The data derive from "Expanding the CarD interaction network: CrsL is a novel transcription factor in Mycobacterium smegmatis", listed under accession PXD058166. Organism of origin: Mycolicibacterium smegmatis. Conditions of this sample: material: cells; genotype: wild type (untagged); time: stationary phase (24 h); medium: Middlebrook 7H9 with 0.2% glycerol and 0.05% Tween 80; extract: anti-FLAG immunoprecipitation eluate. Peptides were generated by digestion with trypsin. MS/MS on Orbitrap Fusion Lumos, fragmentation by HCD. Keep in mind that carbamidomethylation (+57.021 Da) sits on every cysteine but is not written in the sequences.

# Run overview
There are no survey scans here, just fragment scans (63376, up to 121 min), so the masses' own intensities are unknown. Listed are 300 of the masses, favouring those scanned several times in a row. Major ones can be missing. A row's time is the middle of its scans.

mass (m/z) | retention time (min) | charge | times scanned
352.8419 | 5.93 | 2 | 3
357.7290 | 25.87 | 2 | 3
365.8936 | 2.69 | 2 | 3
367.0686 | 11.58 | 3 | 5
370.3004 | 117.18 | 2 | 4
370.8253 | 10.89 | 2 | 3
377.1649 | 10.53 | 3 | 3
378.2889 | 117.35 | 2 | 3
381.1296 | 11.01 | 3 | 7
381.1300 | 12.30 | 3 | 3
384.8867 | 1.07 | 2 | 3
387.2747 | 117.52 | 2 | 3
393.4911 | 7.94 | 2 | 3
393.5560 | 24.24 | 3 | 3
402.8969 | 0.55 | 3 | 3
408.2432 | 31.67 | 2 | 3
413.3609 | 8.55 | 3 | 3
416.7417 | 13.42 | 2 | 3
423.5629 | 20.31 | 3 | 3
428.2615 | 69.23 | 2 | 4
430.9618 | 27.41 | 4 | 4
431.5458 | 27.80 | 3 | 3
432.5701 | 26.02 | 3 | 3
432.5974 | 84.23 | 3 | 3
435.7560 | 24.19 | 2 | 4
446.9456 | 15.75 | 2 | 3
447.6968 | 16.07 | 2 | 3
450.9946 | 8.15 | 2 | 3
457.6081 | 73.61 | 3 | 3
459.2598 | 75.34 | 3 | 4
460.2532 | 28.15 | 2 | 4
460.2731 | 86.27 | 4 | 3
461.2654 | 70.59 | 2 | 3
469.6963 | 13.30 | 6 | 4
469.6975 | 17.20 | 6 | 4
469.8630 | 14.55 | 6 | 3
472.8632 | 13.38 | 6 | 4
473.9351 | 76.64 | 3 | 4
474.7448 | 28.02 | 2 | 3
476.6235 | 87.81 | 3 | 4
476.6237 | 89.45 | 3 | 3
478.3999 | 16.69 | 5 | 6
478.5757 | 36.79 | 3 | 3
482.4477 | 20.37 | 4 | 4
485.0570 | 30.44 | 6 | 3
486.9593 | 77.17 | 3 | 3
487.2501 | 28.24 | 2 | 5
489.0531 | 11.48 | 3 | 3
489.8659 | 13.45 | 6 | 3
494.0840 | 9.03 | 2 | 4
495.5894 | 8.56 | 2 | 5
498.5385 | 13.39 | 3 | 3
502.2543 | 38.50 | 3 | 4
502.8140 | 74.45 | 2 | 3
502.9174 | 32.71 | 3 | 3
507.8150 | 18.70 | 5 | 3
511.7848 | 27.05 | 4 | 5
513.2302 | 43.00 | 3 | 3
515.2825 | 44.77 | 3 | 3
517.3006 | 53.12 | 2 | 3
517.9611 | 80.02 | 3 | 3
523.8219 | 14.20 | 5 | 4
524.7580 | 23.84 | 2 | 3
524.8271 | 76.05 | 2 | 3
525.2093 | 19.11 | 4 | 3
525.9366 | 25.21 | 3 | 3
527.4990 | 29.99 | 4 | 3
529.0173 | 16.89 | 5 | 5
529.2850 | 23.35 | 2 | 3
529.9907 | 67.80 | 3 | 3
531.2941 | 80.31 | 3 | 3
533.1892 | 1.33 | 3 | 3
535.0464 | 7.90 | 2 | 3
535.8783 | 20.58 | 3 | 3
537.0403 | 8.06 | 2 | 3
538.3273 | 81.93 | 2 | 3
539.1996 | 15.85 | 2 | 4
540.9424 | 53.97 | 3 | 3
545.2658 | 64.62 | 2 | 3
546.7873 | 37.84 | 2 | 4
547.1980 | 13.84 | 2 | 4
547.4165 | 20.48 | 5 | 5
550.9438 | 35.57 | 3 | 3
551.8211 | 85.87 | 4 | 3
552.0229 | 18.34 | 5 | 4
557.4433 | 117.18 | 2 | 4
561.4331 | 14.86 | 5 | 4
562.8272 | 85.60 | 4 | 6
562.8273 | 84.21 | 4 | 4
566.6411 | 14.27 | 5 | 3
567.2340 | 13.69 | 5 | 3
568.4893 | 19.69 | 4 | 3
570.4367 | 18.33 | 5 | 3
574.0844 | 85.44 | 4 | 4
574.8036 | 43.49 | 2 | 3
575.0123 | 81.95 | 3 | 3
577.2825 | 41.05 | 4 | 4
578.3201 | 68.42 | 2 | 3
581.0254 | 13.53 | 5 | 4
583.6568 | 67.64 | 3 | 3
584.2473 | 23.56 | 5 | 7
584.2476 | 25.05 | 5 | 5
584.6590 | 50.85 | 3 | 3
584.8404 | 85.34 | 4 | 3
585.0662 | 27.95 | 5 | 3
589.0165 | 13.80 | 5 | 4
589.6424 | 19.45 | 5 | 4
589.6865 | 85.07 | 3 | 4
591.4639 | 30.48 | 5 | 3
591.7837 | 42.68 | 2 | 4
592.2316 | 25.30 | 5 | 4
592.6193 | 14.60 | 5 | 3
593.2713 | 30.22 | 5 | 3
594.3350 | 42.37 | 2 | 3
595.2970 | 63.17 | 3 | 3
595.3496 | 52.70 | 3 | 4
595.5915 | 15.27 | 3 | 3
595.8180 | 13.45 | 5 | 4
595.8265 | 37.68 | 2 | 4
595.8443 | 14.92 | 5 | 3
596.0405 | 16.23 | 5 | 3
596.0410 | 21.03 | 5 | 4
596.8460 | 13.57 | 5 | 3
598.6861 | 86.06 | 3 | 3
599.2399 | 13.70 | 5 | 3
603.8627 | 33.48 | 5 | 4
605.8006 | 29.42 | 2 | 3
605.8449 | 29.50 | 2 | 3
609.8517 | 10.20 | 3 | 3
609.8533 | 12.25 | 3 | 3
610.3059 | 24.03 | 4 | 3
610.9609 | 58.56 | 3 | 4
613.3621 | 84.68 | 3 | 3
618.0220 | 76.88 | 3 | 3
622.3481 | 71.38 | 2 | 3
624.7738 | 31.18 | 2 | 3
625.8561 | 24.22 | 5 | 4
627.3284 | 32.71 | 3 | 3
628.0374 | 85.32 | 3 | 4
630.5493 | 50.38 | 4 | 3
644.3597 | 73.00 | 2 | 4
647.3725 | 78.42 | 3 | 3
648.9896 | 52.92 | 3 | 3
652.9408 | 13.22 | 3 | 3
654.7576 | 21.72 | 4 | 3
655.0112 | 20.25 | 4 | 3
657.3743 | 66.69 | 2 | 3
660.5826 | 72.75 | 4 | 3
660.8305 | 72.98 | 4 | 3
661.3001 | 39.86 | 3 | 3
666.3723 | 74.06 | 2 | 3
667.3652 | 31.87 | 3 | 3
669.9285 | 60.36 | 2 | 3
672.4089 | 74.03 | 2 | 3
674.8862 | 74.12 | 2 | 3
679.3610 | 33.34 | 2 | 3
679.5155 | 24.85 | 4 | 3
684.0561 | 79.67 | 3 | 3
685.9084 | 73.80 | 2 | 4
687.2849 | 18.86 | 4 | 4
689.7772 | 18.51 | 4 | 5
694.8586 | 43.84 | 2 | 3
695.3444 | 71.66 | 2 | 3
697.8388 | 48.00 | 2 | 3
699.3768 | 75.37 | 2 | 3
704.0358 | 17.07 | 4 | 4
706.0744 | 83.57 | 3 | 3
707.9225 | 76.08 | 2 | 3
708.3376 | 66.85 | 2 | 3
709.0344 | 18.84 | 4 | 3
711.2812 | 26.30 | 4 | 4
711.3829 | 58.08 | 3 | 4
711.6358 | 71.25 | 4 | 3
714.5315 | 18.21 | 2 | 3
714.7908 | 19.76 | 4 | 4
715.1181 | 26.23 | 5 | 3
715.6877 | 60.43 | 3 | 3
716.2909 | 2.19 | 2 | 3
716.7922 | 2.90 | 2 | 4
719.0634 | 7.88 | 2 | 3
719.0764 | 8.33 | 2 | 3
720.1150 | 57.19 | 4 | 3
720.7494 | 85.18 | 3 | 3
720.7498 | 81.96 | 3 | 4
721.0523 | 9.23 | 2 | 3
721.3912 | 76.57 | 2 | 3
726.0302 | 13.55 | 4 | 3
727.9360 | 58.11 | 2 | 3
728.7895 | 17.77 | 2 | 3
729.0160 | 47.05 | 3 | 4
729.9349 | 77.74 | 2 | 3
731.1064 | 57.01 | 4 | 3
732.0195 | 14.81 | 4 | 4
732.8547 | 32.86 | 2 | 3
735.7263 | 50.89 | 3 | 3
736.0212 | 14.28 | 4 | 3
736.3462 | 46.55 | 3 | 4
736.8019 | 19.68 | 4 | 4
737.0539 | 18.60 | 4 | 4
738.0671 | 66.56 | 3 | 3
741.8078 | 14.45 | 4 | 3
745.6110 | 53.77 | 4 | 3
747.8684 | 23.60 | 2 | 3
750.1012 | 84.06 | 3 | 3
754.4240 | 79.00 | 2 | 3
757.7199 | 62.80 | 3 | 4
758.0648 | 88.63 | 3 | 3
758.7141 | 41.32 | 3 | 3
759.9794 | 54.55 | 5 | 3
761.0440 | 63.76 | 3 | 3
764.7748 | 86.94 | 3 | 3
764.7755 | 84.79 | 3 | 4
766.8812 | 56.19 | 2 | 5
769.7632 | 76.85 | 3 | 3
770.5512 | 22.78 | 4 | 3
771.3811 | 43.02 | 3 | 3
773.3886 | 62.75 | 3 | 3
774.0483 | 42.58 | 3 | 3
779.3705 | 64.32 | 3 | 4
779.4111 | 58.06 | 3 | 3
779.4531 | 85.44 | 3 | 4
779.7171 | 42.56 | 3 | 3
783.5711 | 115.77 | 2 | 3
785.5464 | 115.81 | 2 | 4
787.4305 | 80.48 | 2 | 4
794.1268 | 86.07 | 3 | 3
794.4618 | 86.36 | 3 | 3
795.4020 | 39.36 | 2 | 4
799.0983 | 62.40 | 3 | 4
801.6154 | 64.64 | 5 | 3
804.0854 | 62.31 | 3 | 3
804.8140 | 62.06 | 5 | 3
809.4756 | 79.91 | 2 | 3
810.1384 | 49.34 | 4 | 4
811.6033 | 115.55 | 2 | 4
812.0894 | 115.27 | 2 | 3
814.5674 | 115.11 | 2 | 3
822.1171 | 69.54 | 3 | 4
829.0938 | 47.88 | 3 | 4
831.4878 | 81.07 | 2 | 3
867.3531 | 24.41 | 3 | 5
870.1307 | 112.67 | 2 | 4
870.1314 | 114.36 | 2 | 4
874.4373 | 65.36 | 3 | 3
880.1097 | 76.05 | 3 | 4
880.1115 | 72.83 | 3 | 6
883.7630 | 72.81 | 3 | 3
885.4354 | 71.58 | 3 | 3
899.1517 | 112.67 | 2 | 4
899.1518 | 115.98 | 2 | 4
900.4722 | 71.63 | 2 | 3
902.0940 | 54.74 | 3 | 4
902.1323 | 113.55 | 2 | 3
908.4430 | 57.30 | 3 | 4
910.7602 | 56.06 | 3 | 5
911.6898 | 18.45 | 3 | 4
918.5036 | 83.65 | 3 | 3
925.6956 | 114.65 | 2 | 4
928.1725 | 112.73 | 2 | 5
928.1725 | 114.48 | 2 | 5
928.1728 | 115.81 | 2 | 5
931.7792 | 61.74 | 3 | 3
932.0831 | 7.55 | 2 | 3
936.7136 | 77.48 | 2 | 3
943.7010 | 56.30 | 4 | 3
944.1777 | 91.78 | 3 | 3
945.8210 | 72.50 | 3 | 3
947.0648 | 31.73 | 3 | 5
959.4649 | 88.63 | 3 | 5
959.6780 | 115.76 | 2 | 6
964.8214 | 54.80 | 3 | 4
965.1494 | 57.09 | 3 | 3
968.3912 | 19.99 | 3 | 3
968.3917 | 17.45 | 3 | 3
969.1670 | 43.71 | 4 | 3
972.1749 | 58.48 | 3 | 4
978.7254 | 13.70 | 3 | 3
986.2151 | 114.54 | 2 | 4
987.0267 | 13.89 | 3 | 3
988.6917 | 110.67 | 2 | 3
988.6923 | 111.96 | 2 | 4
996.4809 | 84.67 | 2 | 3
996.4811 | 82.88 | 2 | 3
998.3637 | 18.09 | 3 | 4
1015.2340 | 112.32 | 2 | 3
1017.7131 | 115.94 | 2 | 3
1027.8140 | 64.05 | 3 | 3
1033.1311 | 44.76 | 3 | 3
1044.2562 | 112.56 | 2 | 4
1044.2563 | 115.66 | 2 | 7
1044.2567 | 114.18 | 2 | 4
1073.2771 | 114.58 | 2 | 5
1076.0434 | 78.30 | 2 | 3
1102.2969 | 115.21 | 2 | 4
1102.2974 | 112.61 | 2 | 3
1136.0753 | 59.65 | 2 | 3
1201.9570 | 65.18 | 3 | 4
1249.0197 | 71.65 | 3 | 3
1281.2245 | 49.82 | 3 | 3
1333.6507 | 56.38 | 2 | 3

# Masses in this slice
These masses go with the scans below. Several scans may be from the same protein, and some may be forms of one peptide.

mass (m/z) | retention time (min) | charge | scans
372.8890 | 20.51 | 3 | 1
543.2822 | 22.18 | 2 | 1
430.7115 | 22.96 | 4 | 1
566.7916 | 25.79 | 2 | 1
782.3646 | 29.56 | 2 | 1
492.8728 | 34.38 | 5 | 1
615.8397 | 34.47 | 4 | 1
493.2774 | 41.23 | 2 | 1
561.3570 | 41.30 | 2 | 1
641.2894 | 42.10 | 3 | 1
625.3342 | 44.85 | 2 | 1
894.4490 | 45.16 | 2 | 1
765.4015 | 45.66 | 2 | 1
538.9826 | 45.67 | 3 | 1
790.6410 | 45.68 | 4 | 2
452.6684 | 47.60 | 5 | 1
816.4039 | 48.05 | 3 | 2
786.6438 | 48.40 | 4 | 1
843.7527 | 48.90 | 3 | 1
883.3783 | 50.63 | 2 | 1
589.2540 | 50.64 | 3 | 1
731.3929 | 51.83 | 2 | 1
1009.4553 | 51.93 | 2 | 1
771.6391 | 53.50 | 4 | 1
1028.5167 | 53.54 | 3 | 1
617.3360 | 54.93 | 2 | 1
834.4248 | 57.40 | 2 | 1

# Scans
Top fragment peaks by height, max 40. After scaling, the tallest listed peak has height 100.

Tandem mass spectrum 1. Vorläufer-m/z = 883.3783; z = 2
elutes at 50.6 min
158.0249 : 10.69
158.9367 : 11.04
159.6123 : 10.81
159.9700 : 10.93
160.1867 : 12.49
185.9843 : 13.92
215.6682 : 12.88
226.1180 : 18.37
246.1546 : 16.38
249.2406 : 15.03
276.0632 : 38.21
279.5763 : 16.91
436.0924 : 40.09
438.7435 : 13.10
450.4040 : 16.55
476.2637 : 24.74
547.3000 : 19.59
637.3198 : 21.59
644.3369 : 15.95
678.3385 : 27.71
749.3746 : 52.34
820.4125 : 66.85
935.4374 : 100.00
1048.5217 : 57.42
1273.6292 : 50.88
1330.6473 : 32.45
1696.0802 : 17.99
Assignment: CDCGPQLDAAMAMVAR [99%]
From: Riboflavin biosynthesis protein RibBA (ribAB, I7GAE8)
Peak annotations: 226.1180 internal PQ, 246.1546 y2, 276.0632 b2, 436.0924 b3, 476.2637 y4, 547.3000 y5, 637.3198 y12^2, 678.3385 y6, 749.3746 y7, 820.4125 y8, 935.4374 y9, 1048.5217 y10, 1273.6292 y12, 1330.6473 y13

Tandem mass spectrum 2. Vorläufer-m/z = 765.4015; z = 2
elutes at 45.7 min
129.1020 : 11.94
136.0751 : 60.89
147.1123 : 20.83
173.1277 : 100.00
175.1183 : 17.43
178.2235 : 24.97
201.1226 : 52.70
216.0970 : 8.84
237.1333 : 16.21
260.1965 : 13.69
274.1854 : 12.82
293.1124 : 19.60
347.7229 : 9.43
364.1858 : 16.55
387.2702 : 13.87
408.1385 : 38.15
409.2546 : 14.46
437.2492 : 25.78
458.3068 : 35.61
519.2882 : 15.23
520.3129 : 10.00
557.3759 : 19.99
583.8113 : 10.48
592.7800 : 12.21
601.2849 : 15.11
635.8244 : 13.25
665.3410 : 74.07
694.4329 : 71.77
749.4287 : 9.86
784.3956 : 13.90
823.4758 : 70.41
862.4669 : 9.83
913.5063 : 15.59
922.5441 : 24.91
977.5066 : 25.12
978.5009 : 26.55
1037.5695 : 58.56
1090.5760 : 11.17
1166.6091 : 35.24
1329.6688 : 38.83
Assignment: SIYEDVEHVALVR [99%]
From: Riboflavin biosynthesis protein RibBA (ribAB, I7GAE8)
Peak annotations: 136.0751 Y immonium, 173.1277 a2, 175.1183 y1, 201.1226 b2, 237.1333 internal HV, 274.1854 y2, 293.1124 internal YE, 347.7229 y6^2, 364.1858 b3, 387.2702 y3, 408.1385 internal YED, 458.3068 y4, 519.2882 y9^2, 557.3759 y5, 583.8113 y10^2, 665.3410 y11^2, 694.4329 y6, 823.4758 y7, 922.5441 y8, 1037.5695 y9, 1166.6091 y10, 1329.6688 y11

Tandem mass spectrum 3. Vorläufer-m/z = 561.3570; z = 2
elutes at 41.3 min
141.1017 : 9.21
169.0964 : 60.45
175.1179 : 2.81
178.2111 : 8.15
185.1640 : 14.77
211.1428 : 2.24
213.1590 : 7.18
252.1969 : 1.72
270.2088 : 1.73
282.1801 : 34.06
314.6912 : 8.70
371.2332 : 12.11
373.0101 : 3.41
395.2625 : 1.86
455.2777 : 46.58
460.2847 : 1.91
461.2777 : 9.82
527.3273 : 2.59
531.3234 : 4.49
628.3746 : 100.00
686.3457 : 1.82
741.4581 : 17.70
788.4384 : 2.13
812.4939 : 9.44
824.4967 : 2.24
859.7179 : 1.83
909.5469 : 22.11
Assignment: LVPALPASVVR [99%]
From: Glycosyl transferase (MSMEG_0392, A0QPG7)
Peak annotations: 141.1017 internal PA-CO, 169.0964 internal PA, 175.1179 y1, 185.1640 a2, 211.1428 internal LP, 213.1590 b2, 282.1801 internal PAL, 314.6912 y6^2, 371.2332 y7^2, 455.2777 y9^2, 460.2847 y4, 531.3234 y5, 628.3746 y6, 741.4581 y7, 812.4939 y8, 909.5469 y9

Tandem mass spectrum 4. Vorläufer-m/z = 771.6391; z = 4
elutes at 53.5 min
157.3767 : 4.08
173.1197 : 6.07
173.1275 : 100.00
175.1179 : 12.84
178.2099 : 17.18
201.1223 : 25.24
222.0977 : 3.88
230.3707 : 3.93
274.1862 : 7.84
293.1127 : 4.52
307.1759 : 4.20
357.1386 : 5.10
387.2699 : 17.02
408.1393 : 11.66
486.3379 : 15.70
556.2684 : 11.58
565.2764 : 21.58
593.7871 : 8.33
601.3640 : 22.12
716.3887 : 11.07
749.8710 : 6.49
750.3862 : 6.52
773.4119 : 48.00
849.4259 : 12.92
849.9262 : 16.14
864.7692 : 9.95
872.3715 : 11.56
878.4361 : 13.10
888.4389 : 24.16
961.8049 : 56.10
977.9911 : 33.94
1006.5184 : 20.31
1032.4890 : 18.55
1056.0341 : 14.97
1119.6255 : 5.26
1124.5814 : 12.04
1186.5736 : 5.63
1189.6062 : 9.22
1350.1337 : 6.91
Relative to scan 2, the neutral mass is about 1553.74 Da heavier. Shared peaks include that scan's b2, y1, y2 and y3. Shifted by that mass, divided by the ion's charge: that scan's y6^2 to 1124.5814 (y22^2 here).
Assignment: SIYEDVEHVALVRGEISGPGSDGDDVLVR [99%]
From: Riboflavin biosynthesis protein RibBA (ribAB, I7GAE8)
Peak annotations: 173.1275 a2, 175.1179 y1, 201.1223 b2, 274.1862 y2, 293.1127 internal YE, 357.1386 internal PGSD, 387.2699 y3, 408.1393 internal YED, 486.3379 y4, 556.2684 y11-H2O^2, 565.2764 y11^2, 593.7871 y12^2, 601.3640 y5, 716.3887 y6, 749.8710 y28^4, 773.4119 y7, 849.4259 b15^2, 849.9262 b15^2 iso1, 888.4389 y8, 961.8049 y27^3, 977.9911 b18^2, 1006.5184 y20^2, 1032.4890 y10, 1124.5814 y22^2, 1186.5736 y12

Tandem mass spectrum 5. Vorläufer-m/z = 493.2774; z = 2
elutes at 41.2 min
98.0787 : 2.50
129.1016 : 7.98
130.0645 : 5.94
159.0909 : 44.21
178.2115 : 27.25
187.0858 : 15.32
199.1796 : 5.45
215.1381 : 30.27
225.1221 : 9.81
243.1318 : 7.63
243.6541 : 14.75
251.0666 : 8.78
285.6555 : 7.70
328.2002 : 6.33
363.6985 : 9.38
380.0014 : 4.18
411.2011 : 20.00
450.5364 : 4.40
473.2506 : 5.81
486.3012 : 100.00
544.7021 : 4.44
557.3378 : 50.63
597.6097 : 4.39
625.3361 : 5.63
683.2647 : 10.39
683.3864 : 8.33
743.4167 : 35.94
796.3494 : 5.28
Assignment: ELWAPITR [75%]
From: Glycosyl transferase (MSMEG_0392, A0QPG7), if the peptide is right
Peak annotations: 159.0909 W immonium, 215.1381 a2, 225.1221 b2-H2O, 243.1318 b2, 243.6541 y4^2, 363.6985 y6-NH3^2, 411.2011 b3-H2O, 486.3012 y4, 557.3378 y5, 743.4167 y6
Looks chimeric with: CLKAPILSDSSCK [z=3] - 473.2506 b4, 683.2647 y6, 683.3864 b6, 796.3494 y7

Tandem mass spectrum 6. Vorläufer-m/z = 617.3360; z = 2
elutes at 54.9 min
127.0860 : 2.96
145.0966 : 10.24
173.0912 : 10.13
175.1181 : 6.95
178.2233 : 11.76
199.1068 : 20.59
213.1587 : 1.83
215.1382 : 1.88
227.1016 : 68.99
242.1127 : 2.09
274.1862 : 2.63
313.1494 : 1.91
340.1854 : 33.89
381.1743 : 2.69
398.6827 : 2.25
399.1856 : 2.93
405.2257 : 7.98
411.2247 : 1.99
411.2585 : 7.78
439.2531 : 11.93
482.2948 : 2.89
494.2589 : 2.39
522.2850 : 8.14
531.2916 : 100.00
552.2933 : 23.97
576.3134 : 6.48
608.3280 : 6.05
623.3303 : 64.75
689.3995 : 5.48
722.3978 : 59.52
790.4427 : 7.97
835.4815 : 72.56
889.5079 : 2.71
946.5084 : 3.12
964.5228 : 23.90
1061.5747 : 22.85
Assignment: ATPELVAFMVR [99%]
From: Riboflavin biosynthesis protein RibBA (ribAB, I7GAE8)
Peak annotations: 145.0966 a2, 173.0912 b2, 175.1181 y1, 199.1068 internal TP, 213.1587 internal LV, 227.1016 internal PE, 274.1862 y2, 340.1854 internal PEL, 381.1743 b4-H2O, 399.1856 b4, 405.2257 y3, 439.2531 internal PELV, 494.2589 b5-H2O, 522.2850 y9-H2O^2, 531.2916 y9^2, 552.2933 y4, 608.3280 precursor-H2O^2, 623.3303 y5, 722.3978 y6, 835.4815 y7, 946.5084 y8-H2O, 964.5228 y8, 1061.5747 y9

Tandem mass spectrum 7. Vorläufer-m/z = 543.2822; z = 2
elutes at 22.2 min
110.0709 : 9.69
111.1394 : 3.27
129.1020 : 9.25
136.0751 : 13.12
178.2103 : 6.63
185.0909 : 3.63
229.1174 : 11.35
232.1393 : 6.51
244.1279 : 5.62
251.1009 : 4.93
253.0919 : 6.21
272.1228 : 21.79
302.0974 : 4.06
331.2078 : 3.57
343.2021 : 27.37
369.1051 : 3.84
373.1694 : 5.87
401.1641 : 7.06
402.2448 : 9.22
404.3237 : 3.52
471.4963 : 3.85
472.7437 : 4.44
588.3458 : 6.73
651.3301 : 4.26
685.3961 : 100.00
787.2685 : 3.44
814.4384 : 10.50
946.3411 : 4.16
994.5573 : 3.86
Assignment: GDVEPSVAVGR [99%]
From: Glycosyl transferase (MSMEG_0392, A0QPG7)
Peak annotations: 185.0909 internal PS, 229.1174 internal VE, 232.1393 y2, 244.1279 a3, 272.1228 b3, 331.2078 y3, 343.2021 y7^2, 373.1694 a4, 401.1641 b4, 402.2448 y4, 588.3458 y6, 685.3961 y7, 814.4384 y8

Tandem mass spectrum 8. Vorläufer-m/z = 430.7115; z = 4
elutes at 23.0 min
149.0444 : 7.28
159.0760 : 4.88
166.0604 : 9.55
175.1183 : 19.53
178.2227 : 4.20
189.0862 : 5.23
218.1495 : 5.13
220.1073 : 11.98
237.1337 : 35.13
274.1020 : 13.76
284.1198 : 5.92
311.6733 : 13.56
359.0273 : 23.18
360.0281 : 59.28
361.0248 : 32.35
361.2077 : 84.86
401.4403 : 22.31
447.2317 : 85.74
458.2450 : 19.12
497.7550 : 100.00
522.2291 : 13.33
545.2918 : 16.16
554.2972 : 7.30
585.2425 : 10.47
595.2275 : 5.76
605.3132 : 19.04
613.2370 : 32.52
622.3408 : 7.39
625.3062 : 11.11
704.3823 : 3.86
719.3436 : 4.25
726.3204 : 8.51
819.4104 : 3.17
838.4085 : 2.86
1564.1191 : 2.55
Assignment: VHSECLTGDVFGSRR [99%]
From: Riboflavin biosynthesis protein RibBA (ribAB, I7GAE8)
Peak annotations: 159.0760 internal TG, 175.1183 y1, 237.1337 b2, 274.1020 internal TGD, 311.6733 y5^2, 361.2077 y6^2, 447.2317 y8^2, 458.2450 y4-NH3, 497.7550 y9^2, 545.2918 y10-H2O^2, 554.2972 y10^2, 585.2425 a5, 595.2275 b5-H2O, 605.3132 y5-NH3, 613.2370 b5, 622.3408 y5, 625.3062 y11-H2O^2, 704.3823 y6-NH3, 726.3204 b6, 819.4104 y7-NH3

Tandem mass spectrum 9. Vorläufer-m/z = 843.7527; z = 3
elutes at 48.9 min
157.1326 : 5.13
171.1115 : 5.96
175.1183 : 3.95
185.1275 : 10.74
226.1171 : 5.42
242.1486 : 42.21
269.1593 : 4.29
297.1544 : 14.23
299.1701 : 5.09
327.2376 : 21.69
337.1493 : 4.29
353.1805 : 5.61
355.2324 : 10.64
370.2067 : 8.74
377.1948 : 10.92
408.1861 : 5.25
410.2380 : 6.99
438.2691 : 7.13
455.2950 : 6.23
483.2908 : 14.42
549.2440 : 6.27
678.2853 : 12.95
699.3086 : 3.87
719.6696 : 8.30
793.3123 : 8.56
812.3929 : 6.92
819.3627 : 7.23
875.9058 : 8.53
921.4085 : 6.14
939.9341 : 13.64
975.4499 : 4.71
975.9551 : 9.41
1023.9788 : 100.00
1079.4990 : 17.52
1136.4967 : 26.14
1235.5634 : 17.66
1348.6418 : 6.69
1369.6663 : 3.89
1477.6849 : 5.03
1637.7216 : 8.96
Assignment: LAGLQPAGAICEIVSQKDEGDMAR [99%]
From: Riboflavin biosynthesis protein RibBA (ribAB, I7GAE8)
Peak annotations: 157.1326 a2, 171.1115 internal GL, 175.1183 y1, 185.1275 b2, 226.1171 internal QP, 242.1486 b3, 297.1544 internal QPA, 299.1701 internal GLQ, 327.2376 a4, 355.2324 b4, 370.2067 internal AGLQ, 377.1948 y3, 410.2380 internal LQPA, 455.2950 a5, 483.2908 b5, 549.2440 y5, 678.2853 y6, 793.3123 y7, 819.3627 y14^2, 875.9058 y15^2, 921.4085 y8, 939.9341 y17^2, 975.4499 y18^2, 975.9551 y18^2 iso1, 1023.9788 y19^2, 1079.4990 y20-NH3^2, 1136.4967 y10, 1235.5634 y11, 1348.6418 y12, 1477.6849 y13, 1637.7216 y14

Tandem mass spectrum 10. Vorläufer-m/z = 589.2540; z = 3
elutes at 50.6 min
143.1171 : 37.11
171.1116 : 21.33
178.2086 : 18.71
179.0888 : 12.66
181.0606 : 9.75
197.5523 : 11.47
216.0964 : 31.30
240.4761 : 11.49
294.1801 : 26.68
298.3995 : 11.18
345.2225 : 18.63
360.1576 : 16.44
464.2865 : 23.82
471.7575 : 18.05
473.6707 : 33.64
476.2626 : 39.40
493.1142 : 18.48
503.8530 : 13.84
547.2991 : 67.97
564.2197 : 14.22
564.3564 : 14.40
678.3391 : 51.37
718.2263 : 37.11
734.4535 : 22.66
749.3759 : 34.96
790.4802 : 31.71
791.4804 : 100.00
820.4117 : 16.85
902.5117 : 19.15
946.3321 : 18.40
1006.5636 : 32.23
Same neutral mass as scan 1, in a different charge state and at about the same time. Recurring here: that scan's y4, y5, y6, y7 and y8.
Assignment: CDCGPQLDAAMAMVAR [99%]
From: Riboflavin biosynthesis protein RibBA (ribAB, I7GAE8)
Peak annotations: 345.2225 y3, 476.2626 y4, 493.1142 b4, 547.2991 y5, 678.3391 y6, 718.2263 b6, 749.3759 y7, 820.4117 y8, 946.3321 b8

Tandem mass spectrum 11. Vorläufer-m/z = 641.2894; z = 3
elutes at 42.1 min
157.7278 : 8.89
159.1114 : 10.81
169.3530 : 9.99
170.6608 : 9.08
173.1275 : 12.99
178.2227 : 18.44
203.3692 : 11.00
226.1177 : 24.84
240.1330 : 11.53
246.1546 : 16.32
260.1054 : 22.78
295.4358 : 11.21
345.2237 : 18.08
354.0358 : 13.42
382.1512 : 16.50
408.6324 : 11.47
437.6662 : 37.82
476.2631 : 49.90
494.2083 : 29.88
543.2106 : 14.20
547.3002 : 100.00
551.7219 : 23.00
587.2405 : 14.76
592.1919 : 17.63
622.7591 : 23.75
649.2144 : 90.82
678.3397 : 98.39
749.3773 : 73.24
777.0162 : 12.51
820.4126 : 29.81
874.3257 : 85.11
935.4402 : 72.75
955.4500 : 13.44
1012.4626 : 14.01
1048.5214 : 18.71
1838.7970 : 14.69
Compared with scan 1, the neutral mass is about 156.10 Da heavier. Recurring here: that scan's y2, y4, y5, y6, y7, y8, y9 and y10. Moved by the same mass: scan 1's b3 to 592.1919 (b4 here).
Assignment: RCDCGPQLDAAMAMVAR [99%]
From: Riboflavin biosynthesis protein RibBA (ribAB, I7GAE8)
Peak annotations: 226.1177 internal PQ, 246.1546 y2, 345.2237 y3, 437.6662 b7^2, 476.2631 y4, 494.2083 b8^2, 543.2106 b9-NH3^2, 547.3002 y5, 551.7219 b9^2, 587.2405 b10^2, 592.1919 b4, 622.7591 b11^2, 649.2144 b5, 678.3397 y6, 749.3773 y7, 820.4126 y8, 874.3257 b7, 935.4402 y9, 1048.5214 y10

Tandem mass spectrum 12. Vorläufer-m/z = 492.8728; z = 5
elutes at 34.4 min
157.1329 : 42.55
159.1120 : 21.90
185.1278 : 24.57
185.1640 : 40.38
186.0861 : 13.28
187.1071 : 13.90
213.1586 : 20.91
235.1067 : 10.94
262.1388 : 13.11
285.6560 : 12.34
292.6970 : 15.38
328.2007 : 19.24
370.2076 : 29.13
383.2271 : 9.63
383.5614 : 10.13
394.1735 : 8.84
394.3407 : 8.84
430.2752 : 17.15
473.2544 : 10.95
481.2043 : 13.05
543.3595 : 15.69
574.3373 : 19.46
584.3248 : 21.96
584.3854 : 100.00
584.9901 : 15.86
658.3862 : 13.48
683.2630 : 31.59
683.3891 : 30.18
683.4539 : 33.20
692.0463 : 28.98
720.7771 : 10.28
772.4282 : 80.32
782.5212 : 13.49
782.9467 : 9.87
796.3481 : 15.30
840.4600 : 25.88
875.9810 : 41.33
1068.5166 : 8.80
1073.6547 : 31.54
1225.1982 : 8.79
Assignment: ALANPGSVADDFTKPGHVVPLRAK [90%]
From: Riboflavin biosynthesis protein RibBA (ribAB, I7GAE8)
Peak annotations: 157.1329 a2, 159.1120 internal SV-CO, 185.1278 b2, 186.0861 internal AN, 187.1071 internal SV, 292.6970 y5^2, 370.2076 b4, 584.3248 y16^3, 584.3854 y5, 683.4539 y6, 782.5212 y7, 782.9467 y14^2, 840.4600 y15^2, 875.9810 y16^2, 1073.6547 y10
Looks chimeric with: CLKAPILSDSSCK [z=3] - 394.1735 y3, 473.2544 b4, 481.2043 y4, 683.2630 y6, 683.3891 b6, 796.3481 y7

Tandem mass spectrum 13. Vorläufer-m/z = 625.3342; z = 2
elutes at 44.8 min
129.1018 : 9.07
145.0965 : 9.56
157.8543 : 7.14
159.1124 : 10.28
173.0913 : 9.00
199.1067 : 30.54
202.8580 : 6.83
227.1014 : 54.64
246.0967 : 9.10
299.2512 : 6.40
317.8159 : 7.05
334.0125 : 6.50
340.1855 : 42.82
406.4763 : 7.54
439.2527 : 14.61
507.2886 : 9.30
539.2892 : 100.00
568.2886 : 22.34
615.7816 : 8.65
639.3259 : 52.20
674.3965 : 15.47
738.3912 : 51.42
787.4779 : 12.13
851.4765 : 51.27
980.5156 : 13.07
Compared with scan 6, the neutral mass is about 16.00 Da heavier. Recurring here: that scan's b2. Moved by the same mass: that scan's y4 to 568.2886, y5 to 639.3259, y6 to 738.3912, y7 to 851.4765, y8 to 980.5156.
Assignment: ATPELVAFM(ox)VR [99%]
From: Riboflavin biosynthesis protein RibBA (ribAB, I7GAE8)
Peak annotations: 145.0965 a2, 173.0913 b2, 199.1067 internal TP, 227.1014 internal PE, 340.1855 internal PEL, 439.2527 internal PELV, 507.2886 y9-CH4SO^2, 539.2892 y9^2, 568.2886 y4, 639.3259 y5, 674.3965 y6-CH4SO, 738.3912 y6, 787.4779 y7-CH4SO, 851.4765 y7, 980.5156 y8

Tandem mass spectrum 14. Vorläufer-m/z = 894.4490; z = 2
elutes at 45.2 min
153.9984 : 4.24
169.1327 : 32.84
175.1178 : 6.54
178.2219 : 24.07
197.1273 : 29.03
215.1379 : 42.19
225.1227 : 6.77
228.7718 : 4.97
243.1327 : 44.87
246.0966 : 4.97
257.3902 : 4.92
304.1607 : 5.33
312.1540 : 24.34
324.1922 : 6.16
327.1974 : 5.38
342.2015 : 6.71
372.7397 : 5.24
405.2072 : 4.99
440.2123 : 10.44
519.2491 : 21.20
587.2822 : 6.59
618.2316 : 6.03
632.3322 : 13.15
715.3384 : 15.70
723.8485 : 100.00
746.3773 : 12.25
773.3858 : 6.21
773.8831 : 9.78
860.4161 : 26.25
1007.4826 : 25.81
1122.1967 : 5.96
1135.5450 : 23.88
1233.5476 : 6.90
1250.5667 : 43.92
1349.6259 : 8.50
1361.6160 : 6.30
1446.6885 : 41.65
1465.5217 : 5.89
Assignment: EIVPVDQFNNLNTER [99%]
From: Conserved integral membrane protein (MSMEI_5546, I7GEN2)
Peak annotations: 169.1327 internal VP-CO, 175.1178 y1, 197.1273 internal VP, 215.1379 a2, 225.1227 b2-H2O, 243.1327 b2, 304.1607 y2, 312.1540 internal PVD, 324.1922 b3-H2O, 342.2015 b3, 405.2072 y3, 440.2123 internal PVDQ, 519.2491 y4, 587.2822 internal PVDQF, 632.3322 y5, 715.3384 y12-NH3^2, 723.8485 y12^2, 746.3773 y6, 773.3858 y13^2, 773.8831 y13^2 iso1, 860.4161 y7, 1007.4826 y8, 1135.5450 y9, 1233.5476 y10-NH3, 1250.5667 y10, 1349.6259 y11, 1446.6885 y12

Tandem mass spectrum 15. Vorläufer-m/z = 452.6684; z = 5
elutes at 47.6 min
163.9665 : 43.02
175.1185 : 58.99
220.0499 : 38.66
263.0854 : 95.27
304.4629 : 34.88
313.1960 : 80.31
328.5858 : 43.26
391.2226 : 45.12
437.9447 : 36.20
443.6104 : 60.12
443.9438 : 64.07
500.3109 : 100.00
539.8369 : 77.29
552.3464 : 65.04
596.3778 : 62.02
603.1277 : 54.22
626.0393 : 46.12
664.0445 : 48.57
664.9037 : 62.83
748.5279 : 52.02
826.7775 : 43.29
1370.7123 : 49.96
Assignment: RVGLDGYGLHIIERVPLPVR [90%]
From: Riboflavin biosynthesis protein RibBA (ribAB, I7GAE8)
Peak annotations: 175.1185 y1, 313.1960 b3, 443.6104 y11^3, 443.9438 y11^3 iso1, 500.3109 y13^3, 539.8369 y9^2, 596.3778 y10^2, 664.9037 y11^2

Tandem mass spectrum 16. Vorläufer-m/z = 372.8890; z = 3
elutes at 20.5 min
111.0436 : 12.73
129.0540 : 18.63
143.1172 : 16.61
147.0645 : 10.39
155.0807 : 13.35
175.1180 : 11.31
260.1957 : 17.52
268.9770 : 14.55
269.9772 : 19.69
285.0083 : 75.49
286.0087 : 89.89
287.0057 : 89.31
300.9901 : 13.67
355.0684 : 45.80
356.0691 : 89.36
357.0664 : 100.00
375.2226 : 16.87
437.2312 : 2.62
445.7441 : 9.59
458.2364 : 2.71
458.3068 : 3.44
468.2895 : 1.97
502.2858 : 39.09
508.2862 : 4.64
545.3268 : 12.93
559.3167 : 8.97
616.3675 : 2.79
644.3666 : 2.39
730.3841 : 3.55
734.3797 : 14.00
Assignment: ILRPEYAVR [90%]
From: Glycosyl transferase (MSMEG_0392, A0QPG7)
Peak annotations: 175.1180 y1, 437.2312 y7-NH3^2, 445.7441 y7^2, 502.2858 y8^2, 508.2862 y4, 734.3797 y6

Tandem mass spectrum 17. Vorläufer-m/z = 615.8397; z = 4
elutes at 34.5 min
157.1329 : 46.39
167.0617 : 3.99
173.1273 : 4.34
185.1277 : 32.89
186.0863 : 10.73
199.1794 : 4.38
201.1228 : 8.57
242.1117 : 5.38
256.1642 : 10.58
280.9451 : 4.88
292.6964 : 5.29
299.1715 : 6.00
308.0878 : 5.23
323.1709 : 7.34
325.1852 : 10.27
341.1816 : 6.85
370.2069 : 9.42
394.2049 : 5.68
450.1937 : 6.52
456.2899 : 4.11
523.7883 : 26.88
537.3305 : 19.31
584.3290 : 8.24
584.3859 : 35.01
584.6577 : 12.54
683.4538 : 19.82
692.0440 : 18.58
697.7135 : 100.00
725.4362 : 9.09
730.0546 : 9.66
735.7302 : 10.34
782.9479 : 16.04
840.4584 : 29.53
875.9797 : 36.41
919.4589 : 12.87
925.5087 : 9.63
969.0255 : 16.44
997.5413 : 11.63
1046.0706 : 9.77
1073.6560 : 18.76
Same neutral mass as scan 12, at another charge and at about the same time. Shared peaks include that scan's b4, y5, y5^2, y6, y10, y14^2, y15^2 and y16^2.
Assignment: ALANPGSVADDFTKPGHVVPLRAK [99%]
From: Riboflavin biosynthesis protein RibBA (ribAB, I7GAE8)
Peak annotations: 157.1329 a2, 185.1277 b2, 186.0863 internal AN, 201.1228 y2-NH3, 242.1117 internal PGS, 256.1642 b3, 292.6964 y5^2, 299.1715 internal LAN, 341.1816 internal PGSV, 370.2069 b4, 537.3305 y10^2, 584.3859 y5, 683.4538 y6, 697.7135 y20^3, 725.4362 y13^2, 735.7302 y21^3, 782.9479 y14^2, 840.4584 y15^2, 875.9797 y16^2, 925.5087 y17^2, 969.0255 y18^2, 997.5413 y19^2, 1046.0706 y20^2, 1073.6560 y10

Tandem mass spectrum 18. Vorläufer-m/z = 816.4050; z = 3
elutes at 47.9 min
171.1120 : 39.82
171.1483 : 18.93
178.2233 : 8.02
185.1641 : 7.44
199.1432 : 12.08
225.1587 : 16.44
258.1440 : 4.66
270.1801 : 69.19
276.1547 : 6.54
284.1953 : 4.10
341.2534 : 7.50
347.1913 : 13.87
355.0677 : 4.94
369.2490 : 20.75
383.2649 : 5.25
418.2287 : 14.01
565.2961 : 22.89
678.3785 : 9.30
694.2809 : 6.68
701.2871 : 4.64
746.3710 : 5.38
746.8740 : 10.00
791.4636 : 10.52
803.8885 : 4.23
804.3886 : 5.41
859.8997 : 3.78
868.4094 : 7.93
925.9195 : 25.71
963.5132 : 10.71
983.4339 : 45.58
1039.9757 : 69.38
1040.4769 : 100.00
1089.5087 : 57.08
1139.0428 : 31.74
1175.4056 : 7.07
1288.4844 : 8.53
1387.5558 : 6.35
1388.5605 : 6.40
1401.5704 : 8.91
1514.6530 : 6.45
Assignment: AVVVIDDEDRENEGDLIFAAEK [99%]
From: Riboflavin biosynthesis protein RibBA (ribAB, I7GAE8)
Peak annotations: 171.1120 b2, 171.1483 internal VV-CO, 199.1432 internal VV, 258.1440 y2-H2O, 270.1801 b3, 276.1547 y2, 341.2534 a4, 347.1913 y3, 369.2490 b4, 418.2287 y4, 565.2961 y5, 678.3785 y6, 746.3710 y13^2, 791.4636 y7, 803.8885 y14^2, 804.3886 y14^2 iso1, 859.8997 y15-NH3^2, 868.4094 y15^2, 925.9195 y16^2, 963.5132 y9, 983.4339 y17^2, 1039.9757 y18^2, 1040.4769 y18^2 iso1, 1089.5087 y19^2, 1139.0428 y20^2

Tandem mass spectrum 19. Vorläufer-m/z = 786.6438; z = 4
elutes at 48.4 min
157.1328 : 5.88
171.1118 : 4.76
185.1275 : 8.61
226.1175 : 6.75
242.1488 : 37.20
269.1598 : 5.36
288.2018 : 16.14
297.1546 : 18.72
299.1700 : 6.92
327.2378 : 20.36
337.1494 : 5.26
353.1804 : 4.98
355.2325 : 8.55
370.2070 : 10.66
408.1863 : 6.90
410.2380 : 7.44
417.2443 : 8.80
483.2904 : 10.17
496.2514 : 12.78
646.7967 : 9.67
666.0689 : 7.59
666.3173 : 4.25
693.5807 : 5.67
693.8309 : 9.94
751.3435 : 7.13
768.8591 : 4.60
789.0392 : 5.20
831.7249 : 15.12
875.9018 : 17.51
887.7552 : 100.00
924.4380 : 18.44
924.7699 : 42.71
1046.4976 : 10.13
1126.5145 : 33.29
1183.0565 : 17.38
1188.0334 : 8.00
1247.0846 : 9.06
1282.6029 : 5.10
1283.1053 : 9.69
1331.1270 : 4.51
Compared with scan 9, the neutral mass is about 614.31 Da heavier. Recurring here: scan 9's b2, b3, b4 and b5. Shifted by that mass, divided by the ion's charge: that scan's y14^2 to 1126.5145 (y19^2 here), y15^2 to 1183.0565 (y20^2 here), y17^2 to 1247.0846 (y22^2 here), y18^2 to 1282.6029 (y23^2 here), y19^2 to 1331.1270 (y24^2 here).
Assignment: LAGLQPAGAICEIVSQKDEGDMARTDELR [99%]
From: Riboflavin biosynthesis protein RibBA (ribAB, I7GAE8)
Peak annotations: 157.1328 a2, 171.1118 internal GL, 185.1275 b2, 226.1175 internal QP, 242.1488 b3, 288.2018 y2, 297.1546 internal QPA, 299.1700 internal GLQ, 327.2378 a4, 355.2325 b4, 370.2070 internal AGLQ, 410.2380 internal LQPA, 417.2443 y3, 483.2904 b5, 496.2514 y8^2, 646.7967 y11^2, 751.3435 y19^3, 789.0392 y20^3, 831.7249 y22^3, 875.9018 y15^2, 887.7552 y24^3, 1046.4976 y18^2, 1126.5145 y19^2, 1183.0565 y20^2, 1247.0846 y22^2, 1282.6029 y23^2, 1283.1053 y23^2 iso1, 1331.1270 y24^2

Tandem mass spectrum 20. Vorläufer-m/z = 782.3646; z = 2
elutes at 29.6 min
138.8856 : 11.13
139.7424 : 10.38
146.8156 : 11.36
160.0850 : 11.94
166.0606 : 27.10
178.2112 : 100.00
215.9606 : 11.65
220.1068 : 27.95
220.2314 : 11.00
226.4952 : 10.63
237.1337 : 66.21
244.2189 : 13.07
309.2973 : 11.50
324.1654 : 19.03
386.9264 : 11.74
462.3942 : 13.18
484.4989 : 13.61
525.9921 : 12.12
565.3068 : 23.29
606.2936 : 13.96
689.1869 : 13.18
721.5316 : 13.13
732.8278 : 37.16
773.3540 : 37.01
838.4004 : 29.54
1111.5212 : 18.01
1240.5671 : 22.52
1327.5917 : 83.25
Assignment: VHSECLTGDVFGSR [90%]
From: Riboflavin biosynthesis protein RibBA (ribAB, I7GAE8)
Peak annotations: 237.1337 b2, 324.1654 b3, 565.3068 y5, 732.8278 y13^2, 773.3540 precursor-H2O^2, 838.4004 y8, 1111.5212 y10, 1240.5671 y11, 1327.5917 y12

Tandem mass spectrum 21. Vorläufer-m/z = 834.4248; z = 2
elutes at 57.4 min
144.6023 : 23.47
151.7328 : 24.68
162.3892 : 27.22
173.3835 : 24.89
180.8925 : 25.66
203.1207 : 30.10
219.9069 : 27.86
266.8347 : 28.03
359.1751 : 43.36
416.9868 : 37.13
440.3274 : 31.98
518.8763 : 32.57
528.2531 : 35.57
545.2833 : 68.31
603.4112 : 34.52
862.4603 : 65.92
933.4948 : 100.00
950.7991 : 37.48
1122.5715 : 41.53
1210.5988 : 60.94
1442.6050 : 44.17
Assignment: MVGAVNYAAVFPLCR [90%]
From: Glycosyl transferase (MSMEG_0392, A0QPG7)
Peak annotations: 203.1207 a2, 359.1751 b4, 528.2531 y4-NH3, 545.2833 y4, 862.4603 y7, 933.4948 y8, 1210.5988 y10

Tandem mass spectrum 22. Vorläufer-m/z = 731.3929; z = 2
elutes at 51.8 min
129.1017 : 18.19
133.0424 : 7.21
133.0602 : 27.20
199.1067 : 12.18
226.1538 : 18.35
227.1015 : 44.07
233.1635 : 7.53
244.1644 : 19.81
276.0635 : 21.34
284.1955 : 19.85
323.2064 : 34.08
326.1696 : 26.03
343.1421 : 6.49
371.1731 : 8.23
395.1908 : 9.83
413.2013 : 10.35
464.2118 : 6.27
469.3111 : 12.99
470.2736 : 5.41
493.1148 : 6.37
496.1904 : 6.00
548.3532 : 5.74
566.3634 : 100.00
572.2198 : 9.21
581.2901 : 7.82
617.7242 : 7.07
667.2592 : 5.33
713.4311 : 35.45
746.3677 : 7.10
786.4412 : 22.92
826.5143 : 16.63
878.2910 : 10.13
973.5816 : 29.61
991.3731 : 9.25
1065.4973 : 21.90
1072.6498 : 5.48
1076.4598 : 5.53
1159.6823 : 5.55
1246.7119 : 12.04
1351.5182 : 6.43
Assignment: LGLLPMYAVNQDK [60%]
From: Riboflavin biosynthesis protein RibBA (ribAB, I7GAE8), if the peptide is right
Peak annotations: 129.1017 y1-H2O, 284.1955 b3, 581.2901 y10-NH3^2, 1065.4973 y9
Looks chimeric with: DCGCKPCICTVPEVSSVFIFPPKPK [z=4] - 244.1644 y2, 276.0635 b2, 469.3111 y4, 493.1148 b4, 566.3634 y5, 713.4311 y6, 826.5143 y7, 878.2910 b7, 973.5816 y8, 991.3731 b8, 1072.6498 y9, 1159.6823 y10, 1246.7119 y11, 1351.5182 b11

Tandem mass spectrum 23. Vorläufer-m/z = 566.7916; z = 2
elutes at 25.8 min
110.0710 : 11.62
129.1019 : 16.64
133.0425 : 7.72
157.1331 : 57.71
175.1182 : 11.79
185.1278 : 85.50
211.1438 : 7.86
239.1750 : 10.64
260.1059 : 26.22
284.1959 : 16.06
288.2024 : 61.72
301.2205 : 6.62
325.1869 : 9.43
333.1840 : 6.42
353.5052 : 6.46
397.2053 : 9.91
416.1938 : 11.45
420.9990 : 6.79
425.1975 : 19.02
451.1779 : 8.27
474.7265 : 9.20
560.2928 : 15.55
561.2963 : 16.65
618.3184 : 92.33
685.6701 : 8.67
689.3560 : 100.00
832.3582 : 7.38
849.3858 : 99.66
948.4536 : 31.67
Assignment: ALVCAGGTDLR [99%]
From: Glycosyl transferase (MSMEG_0392, A0QPG7)
Peak annotations: 133.0425 C(cam) immonium, 157.1331 a2, 175.1182 y1, 185.1278 b2, 260.1059 internal VC, 284.1959 b3, 288.2024 y2, 416.1938 y8-H2O^2, 425.1975 y8^2, 474.7265 y9^2, 561.2963 y5, 618.3184 y6, 689.3560 y7, 832.3582 y8-NH3, 849.3858 y8, 948.4536 y9

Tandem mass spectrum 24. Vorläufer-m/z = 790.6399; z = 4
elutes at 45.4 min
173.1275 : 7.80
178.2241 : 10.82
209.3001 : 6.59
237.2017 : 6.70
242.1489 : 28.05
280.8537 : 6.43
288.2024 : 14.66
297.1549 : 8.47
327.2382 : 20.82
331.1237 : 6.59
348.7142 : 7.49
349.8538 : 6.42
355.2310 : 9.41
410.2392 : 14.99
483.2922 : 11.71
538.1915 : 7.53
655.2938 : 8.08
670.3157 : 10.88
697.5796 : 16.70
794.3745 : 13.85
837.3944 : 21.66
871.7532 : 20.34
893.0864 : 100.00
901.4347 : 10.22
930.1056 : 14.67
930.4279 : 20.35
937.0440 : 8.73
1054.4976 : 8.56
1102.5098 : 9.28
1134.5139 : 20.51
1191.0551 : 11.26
Compared with scan 19, this peptide measures about 15.98 Da heavier. Recurring here: scan 19's b3, b4, b5 and y2. Moved by the same mass, divided by the ion's charge: scan 19's y18^2 to 1054.4976, y19^2 to 1134.5139, y20^2 to 1191.0551, y20^3 to 794.3745, y24^3 to 893.0864.
Assignment: LAGLQPAGAICEIVSQKDEGDM(ox)ARTDELR [90%]
From: Riboflavin biosynthesis protein RibBA (ribAB, I7GAE8)
Peak annotations: 242.1489 b3, 288.2024 y2, 297.1549 internal QPA, 327.2382 a4, 355.2310 b4, 410.2392 internal LQPA, 483.2922 b5, 794.3745 y20^3, 893.0864 y24^3, 1054.4976 y18^2, 1102.5098 y19-CH4SO^2, 1134.5139 y19^2, 1191.0551 y20^2

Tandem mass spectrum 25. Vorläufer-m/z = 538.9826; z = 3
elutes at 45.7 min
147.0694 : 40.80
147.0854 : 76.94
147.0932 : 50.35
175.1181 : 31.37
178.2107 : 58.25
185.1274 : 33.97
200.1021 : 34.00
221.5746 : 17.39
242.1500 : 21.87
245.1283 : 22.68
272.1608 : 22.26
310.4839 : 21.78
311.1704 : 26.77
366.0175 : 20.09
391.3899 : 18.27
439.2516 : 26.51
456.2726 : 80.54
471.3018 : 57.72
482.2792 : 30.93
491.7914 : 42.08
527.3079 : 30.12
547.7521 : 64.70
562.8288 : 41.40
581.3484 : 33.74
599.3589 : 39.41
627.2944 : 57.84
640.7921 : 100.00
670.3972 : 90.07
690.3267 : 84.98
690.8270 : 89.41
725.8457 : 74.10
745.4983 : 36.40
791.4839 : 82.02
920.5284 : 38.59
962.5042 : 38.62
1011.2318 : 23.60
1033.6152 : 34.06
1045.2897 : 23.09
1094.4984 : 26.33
Assignment: SAINPVLEPLVAVHR [99%]
From: GTP diphosphokinase (relA, I7FCZ4)
Peak annotations: 175.1181 y1, 272.1608 b3, 482.2792 y4, 581.3484 y5, 791.4839 y7, 920.5284 y8, 1033.6152 y9
Looks chimeric with: ALSHFGEHSAGWVALAAAGALAQPAKR [z=5] - 185.1274 b2, 471.3018 y4, 599.3589 y5, 670.3972 y6, 1094.4984 b11

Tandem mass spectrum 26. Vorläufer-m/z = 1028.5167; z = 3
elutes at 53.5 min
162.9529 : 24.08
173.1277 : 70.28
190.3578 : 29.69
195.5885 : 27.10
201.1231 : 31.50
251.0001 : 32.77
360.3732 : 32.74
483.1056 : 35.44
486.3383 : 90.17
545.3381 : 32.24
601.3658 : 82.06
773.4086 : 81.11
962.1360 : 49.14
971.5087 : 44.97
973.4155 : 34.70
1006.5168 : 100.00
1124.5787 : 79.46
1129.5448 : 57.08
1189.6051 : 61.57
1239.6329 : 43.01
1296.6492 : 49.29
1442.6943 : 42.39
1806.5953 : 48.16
Same neutral mass as scan 4, at another charge and at about the same time. Recurring here: scan 4's b2, y4, y5, y7, y20^2 and y22^2.
Assignment: SIYEDVEHVALVRGEISGPGSDGDDVLVR [90%]
From: Riboflavin biosynthesis protein RibBA (ribAB, I7GAE8)
Peak annotations: 173.1277 a2, 201.1231 b2, 486.3383 y4, 601.3658 y5, 773.4086 y7, 973.4155 b8, 1006.5168 y20^2, 1124.5787 y22^2, 1129.5448 y11

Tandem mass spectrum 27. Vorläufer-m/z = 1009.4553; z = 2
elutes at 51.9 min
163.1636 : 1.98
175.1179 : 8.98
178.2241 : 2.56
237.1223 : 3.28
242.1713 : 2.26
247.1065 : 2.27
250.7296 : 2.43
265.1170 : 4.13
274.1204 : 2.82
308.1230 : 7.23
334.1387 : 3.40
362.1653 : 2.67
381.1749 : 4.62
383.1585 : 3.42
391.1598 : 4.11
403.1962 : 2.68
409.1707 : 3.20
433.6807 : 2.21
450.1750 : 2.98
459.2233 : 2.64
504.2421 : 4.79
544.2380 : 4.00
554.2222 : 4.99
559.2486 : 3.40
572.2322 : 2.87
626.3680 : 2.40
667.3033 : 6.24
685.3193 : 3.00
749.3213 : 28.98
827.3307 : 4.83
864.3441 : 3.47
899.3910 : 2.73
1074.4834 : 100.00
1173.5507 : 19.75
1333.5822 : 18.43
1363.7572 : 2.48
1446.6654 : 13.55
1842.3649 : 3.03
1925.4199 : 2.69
Assignment: YTSGYLCVPLDGEICDR [99%]
From: Riboflavin biosynthesis protein RibBA (ribAB, I7GAE8)
Peak annotations: 175.1179 y1, 237.1223 a2, 247.1065 b2-H2O, 265.1170 b2, 274.1204 internal LC, 308.1230 internal SGY, 334.1387 b3-H2O, 381.1749 a4, 391.1598 b4-H2O, 409.1707 b4, 450.1750 y3, 544.2380 a5, 554.2222 b5-H2O, 572.2322 b5, 685.3193 b6, 749.3213 y6, 827.3307 b7-H2O, 864.3441 y7, 1074.4834 y9, 1173.5507 y10, 1333.5822 y11, 1446.6654 y12

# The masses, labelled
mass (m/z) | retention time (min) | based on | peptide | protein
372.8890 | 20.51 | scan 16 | ILRPEYAVR | Glycosyl transferase (A0QPG7)
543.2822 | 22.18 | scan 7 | GDVEPSVAVGR | Glycosyl transferase (A0QPG7)
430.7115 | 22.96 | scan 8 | VHSECLTGDVFGSRR | ribAB
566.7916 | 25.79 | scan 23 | ALVCAGGTDLR | Glycosyl transferase (A0QPG7)
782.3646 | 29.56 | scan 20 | VHSECLTGDVFGSR | ribAB
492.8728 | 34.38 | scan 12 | ALANPGSVADDFTKPGHVVPLRAK | ribAB
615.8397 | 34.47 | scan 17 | ALANPGSVADDFTKPGHVVPLRAK | ribAB
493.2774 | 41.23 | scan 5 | ELWAPITR (uncertain) | Glycosyl transferase (A0QPG7), if the peptide is right
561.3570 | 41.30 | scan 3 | LVPALPASVVR | Glycosyl transferase (A0QPG7)
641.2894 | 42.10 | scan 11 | RCDCGPQLDAAMAMVAR | ribAB
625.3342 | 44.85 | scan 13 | ATPELVAFM(ox)VR | ribAB
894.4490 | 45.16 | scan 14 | EIVPVDQFNNLNTER | Conserved integral membrane protein (I7GEN2)
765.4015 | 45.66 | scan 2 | SIYEDVEHVALVR | ribAB
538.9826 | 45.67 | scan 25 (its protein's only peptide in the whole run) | SAINPVLEPLVAVHR | relA (rests on one peptide)
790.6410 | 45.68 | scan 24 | LAGLQPAGAICEIVSQKDEGDM(ox)ARTDELR | ribAB
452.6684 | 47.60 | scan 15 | RVGLDGYGLHIIERVPLPVR | ribAB
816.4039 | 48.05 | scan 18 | AVVVIDDEDRENEGDLIFAAEK | ribAB
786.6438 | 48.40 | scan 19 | LAGLQPAGAICEIVSQKDEGDMARTDELR | ribAB
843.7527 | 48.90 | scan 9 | LAGLQPAGAICEIVSQKDEGDMAR | ribAB
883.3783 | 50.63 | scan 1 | CDCGPQLDAAMAMVAR | ribAB
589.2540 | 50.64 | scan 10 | CDCGPQLDAAMAMVAR | ribAB
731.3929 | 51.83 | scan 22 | LGLLPMYAVNQDK (uncertain) | ribAB, if the peptide is right
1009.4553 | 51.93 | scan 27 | YTSGYLCVPLDGEICDR | ribAB
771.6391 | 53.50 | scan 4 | SIYEDVEHVALVRGEISGPGSDGDDVLVR | ribAB
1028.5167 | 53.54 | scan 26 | SIYEDVEHVALVRGEISGPGSDGDDVLVR | ribAB
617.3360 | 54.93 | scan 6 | ATPELVAFMVR | ribAB
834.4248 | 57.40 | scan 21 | MVGAVNYAAVFPLCR | Glycosyl transferase (A0QPG7)

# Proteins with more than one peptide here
- Scans 1, 2, 4, 6, 8, 9, 10, 11, 12, 13, 15, 17, 18, 19, 20, 24, 26 and 27: 13 peptides of Riboflavin biosynthesis protein RibBA (ribAB, I7GAE8). These scans cover residues 19-68, 111-134, 154-182, 231-290 and 366-385 of its 439 residues. Scan 22 may belong here too.
- Scans 3, 7, 16, 21 and 23: 5 peptides of Glycosyl transferase (MSMEG_0392, A0QPG7). These scans cover residues 99-109, 231-241, 368-378, 388-402 and 465-473 of its 504 residues. Scan 5 may belong here too.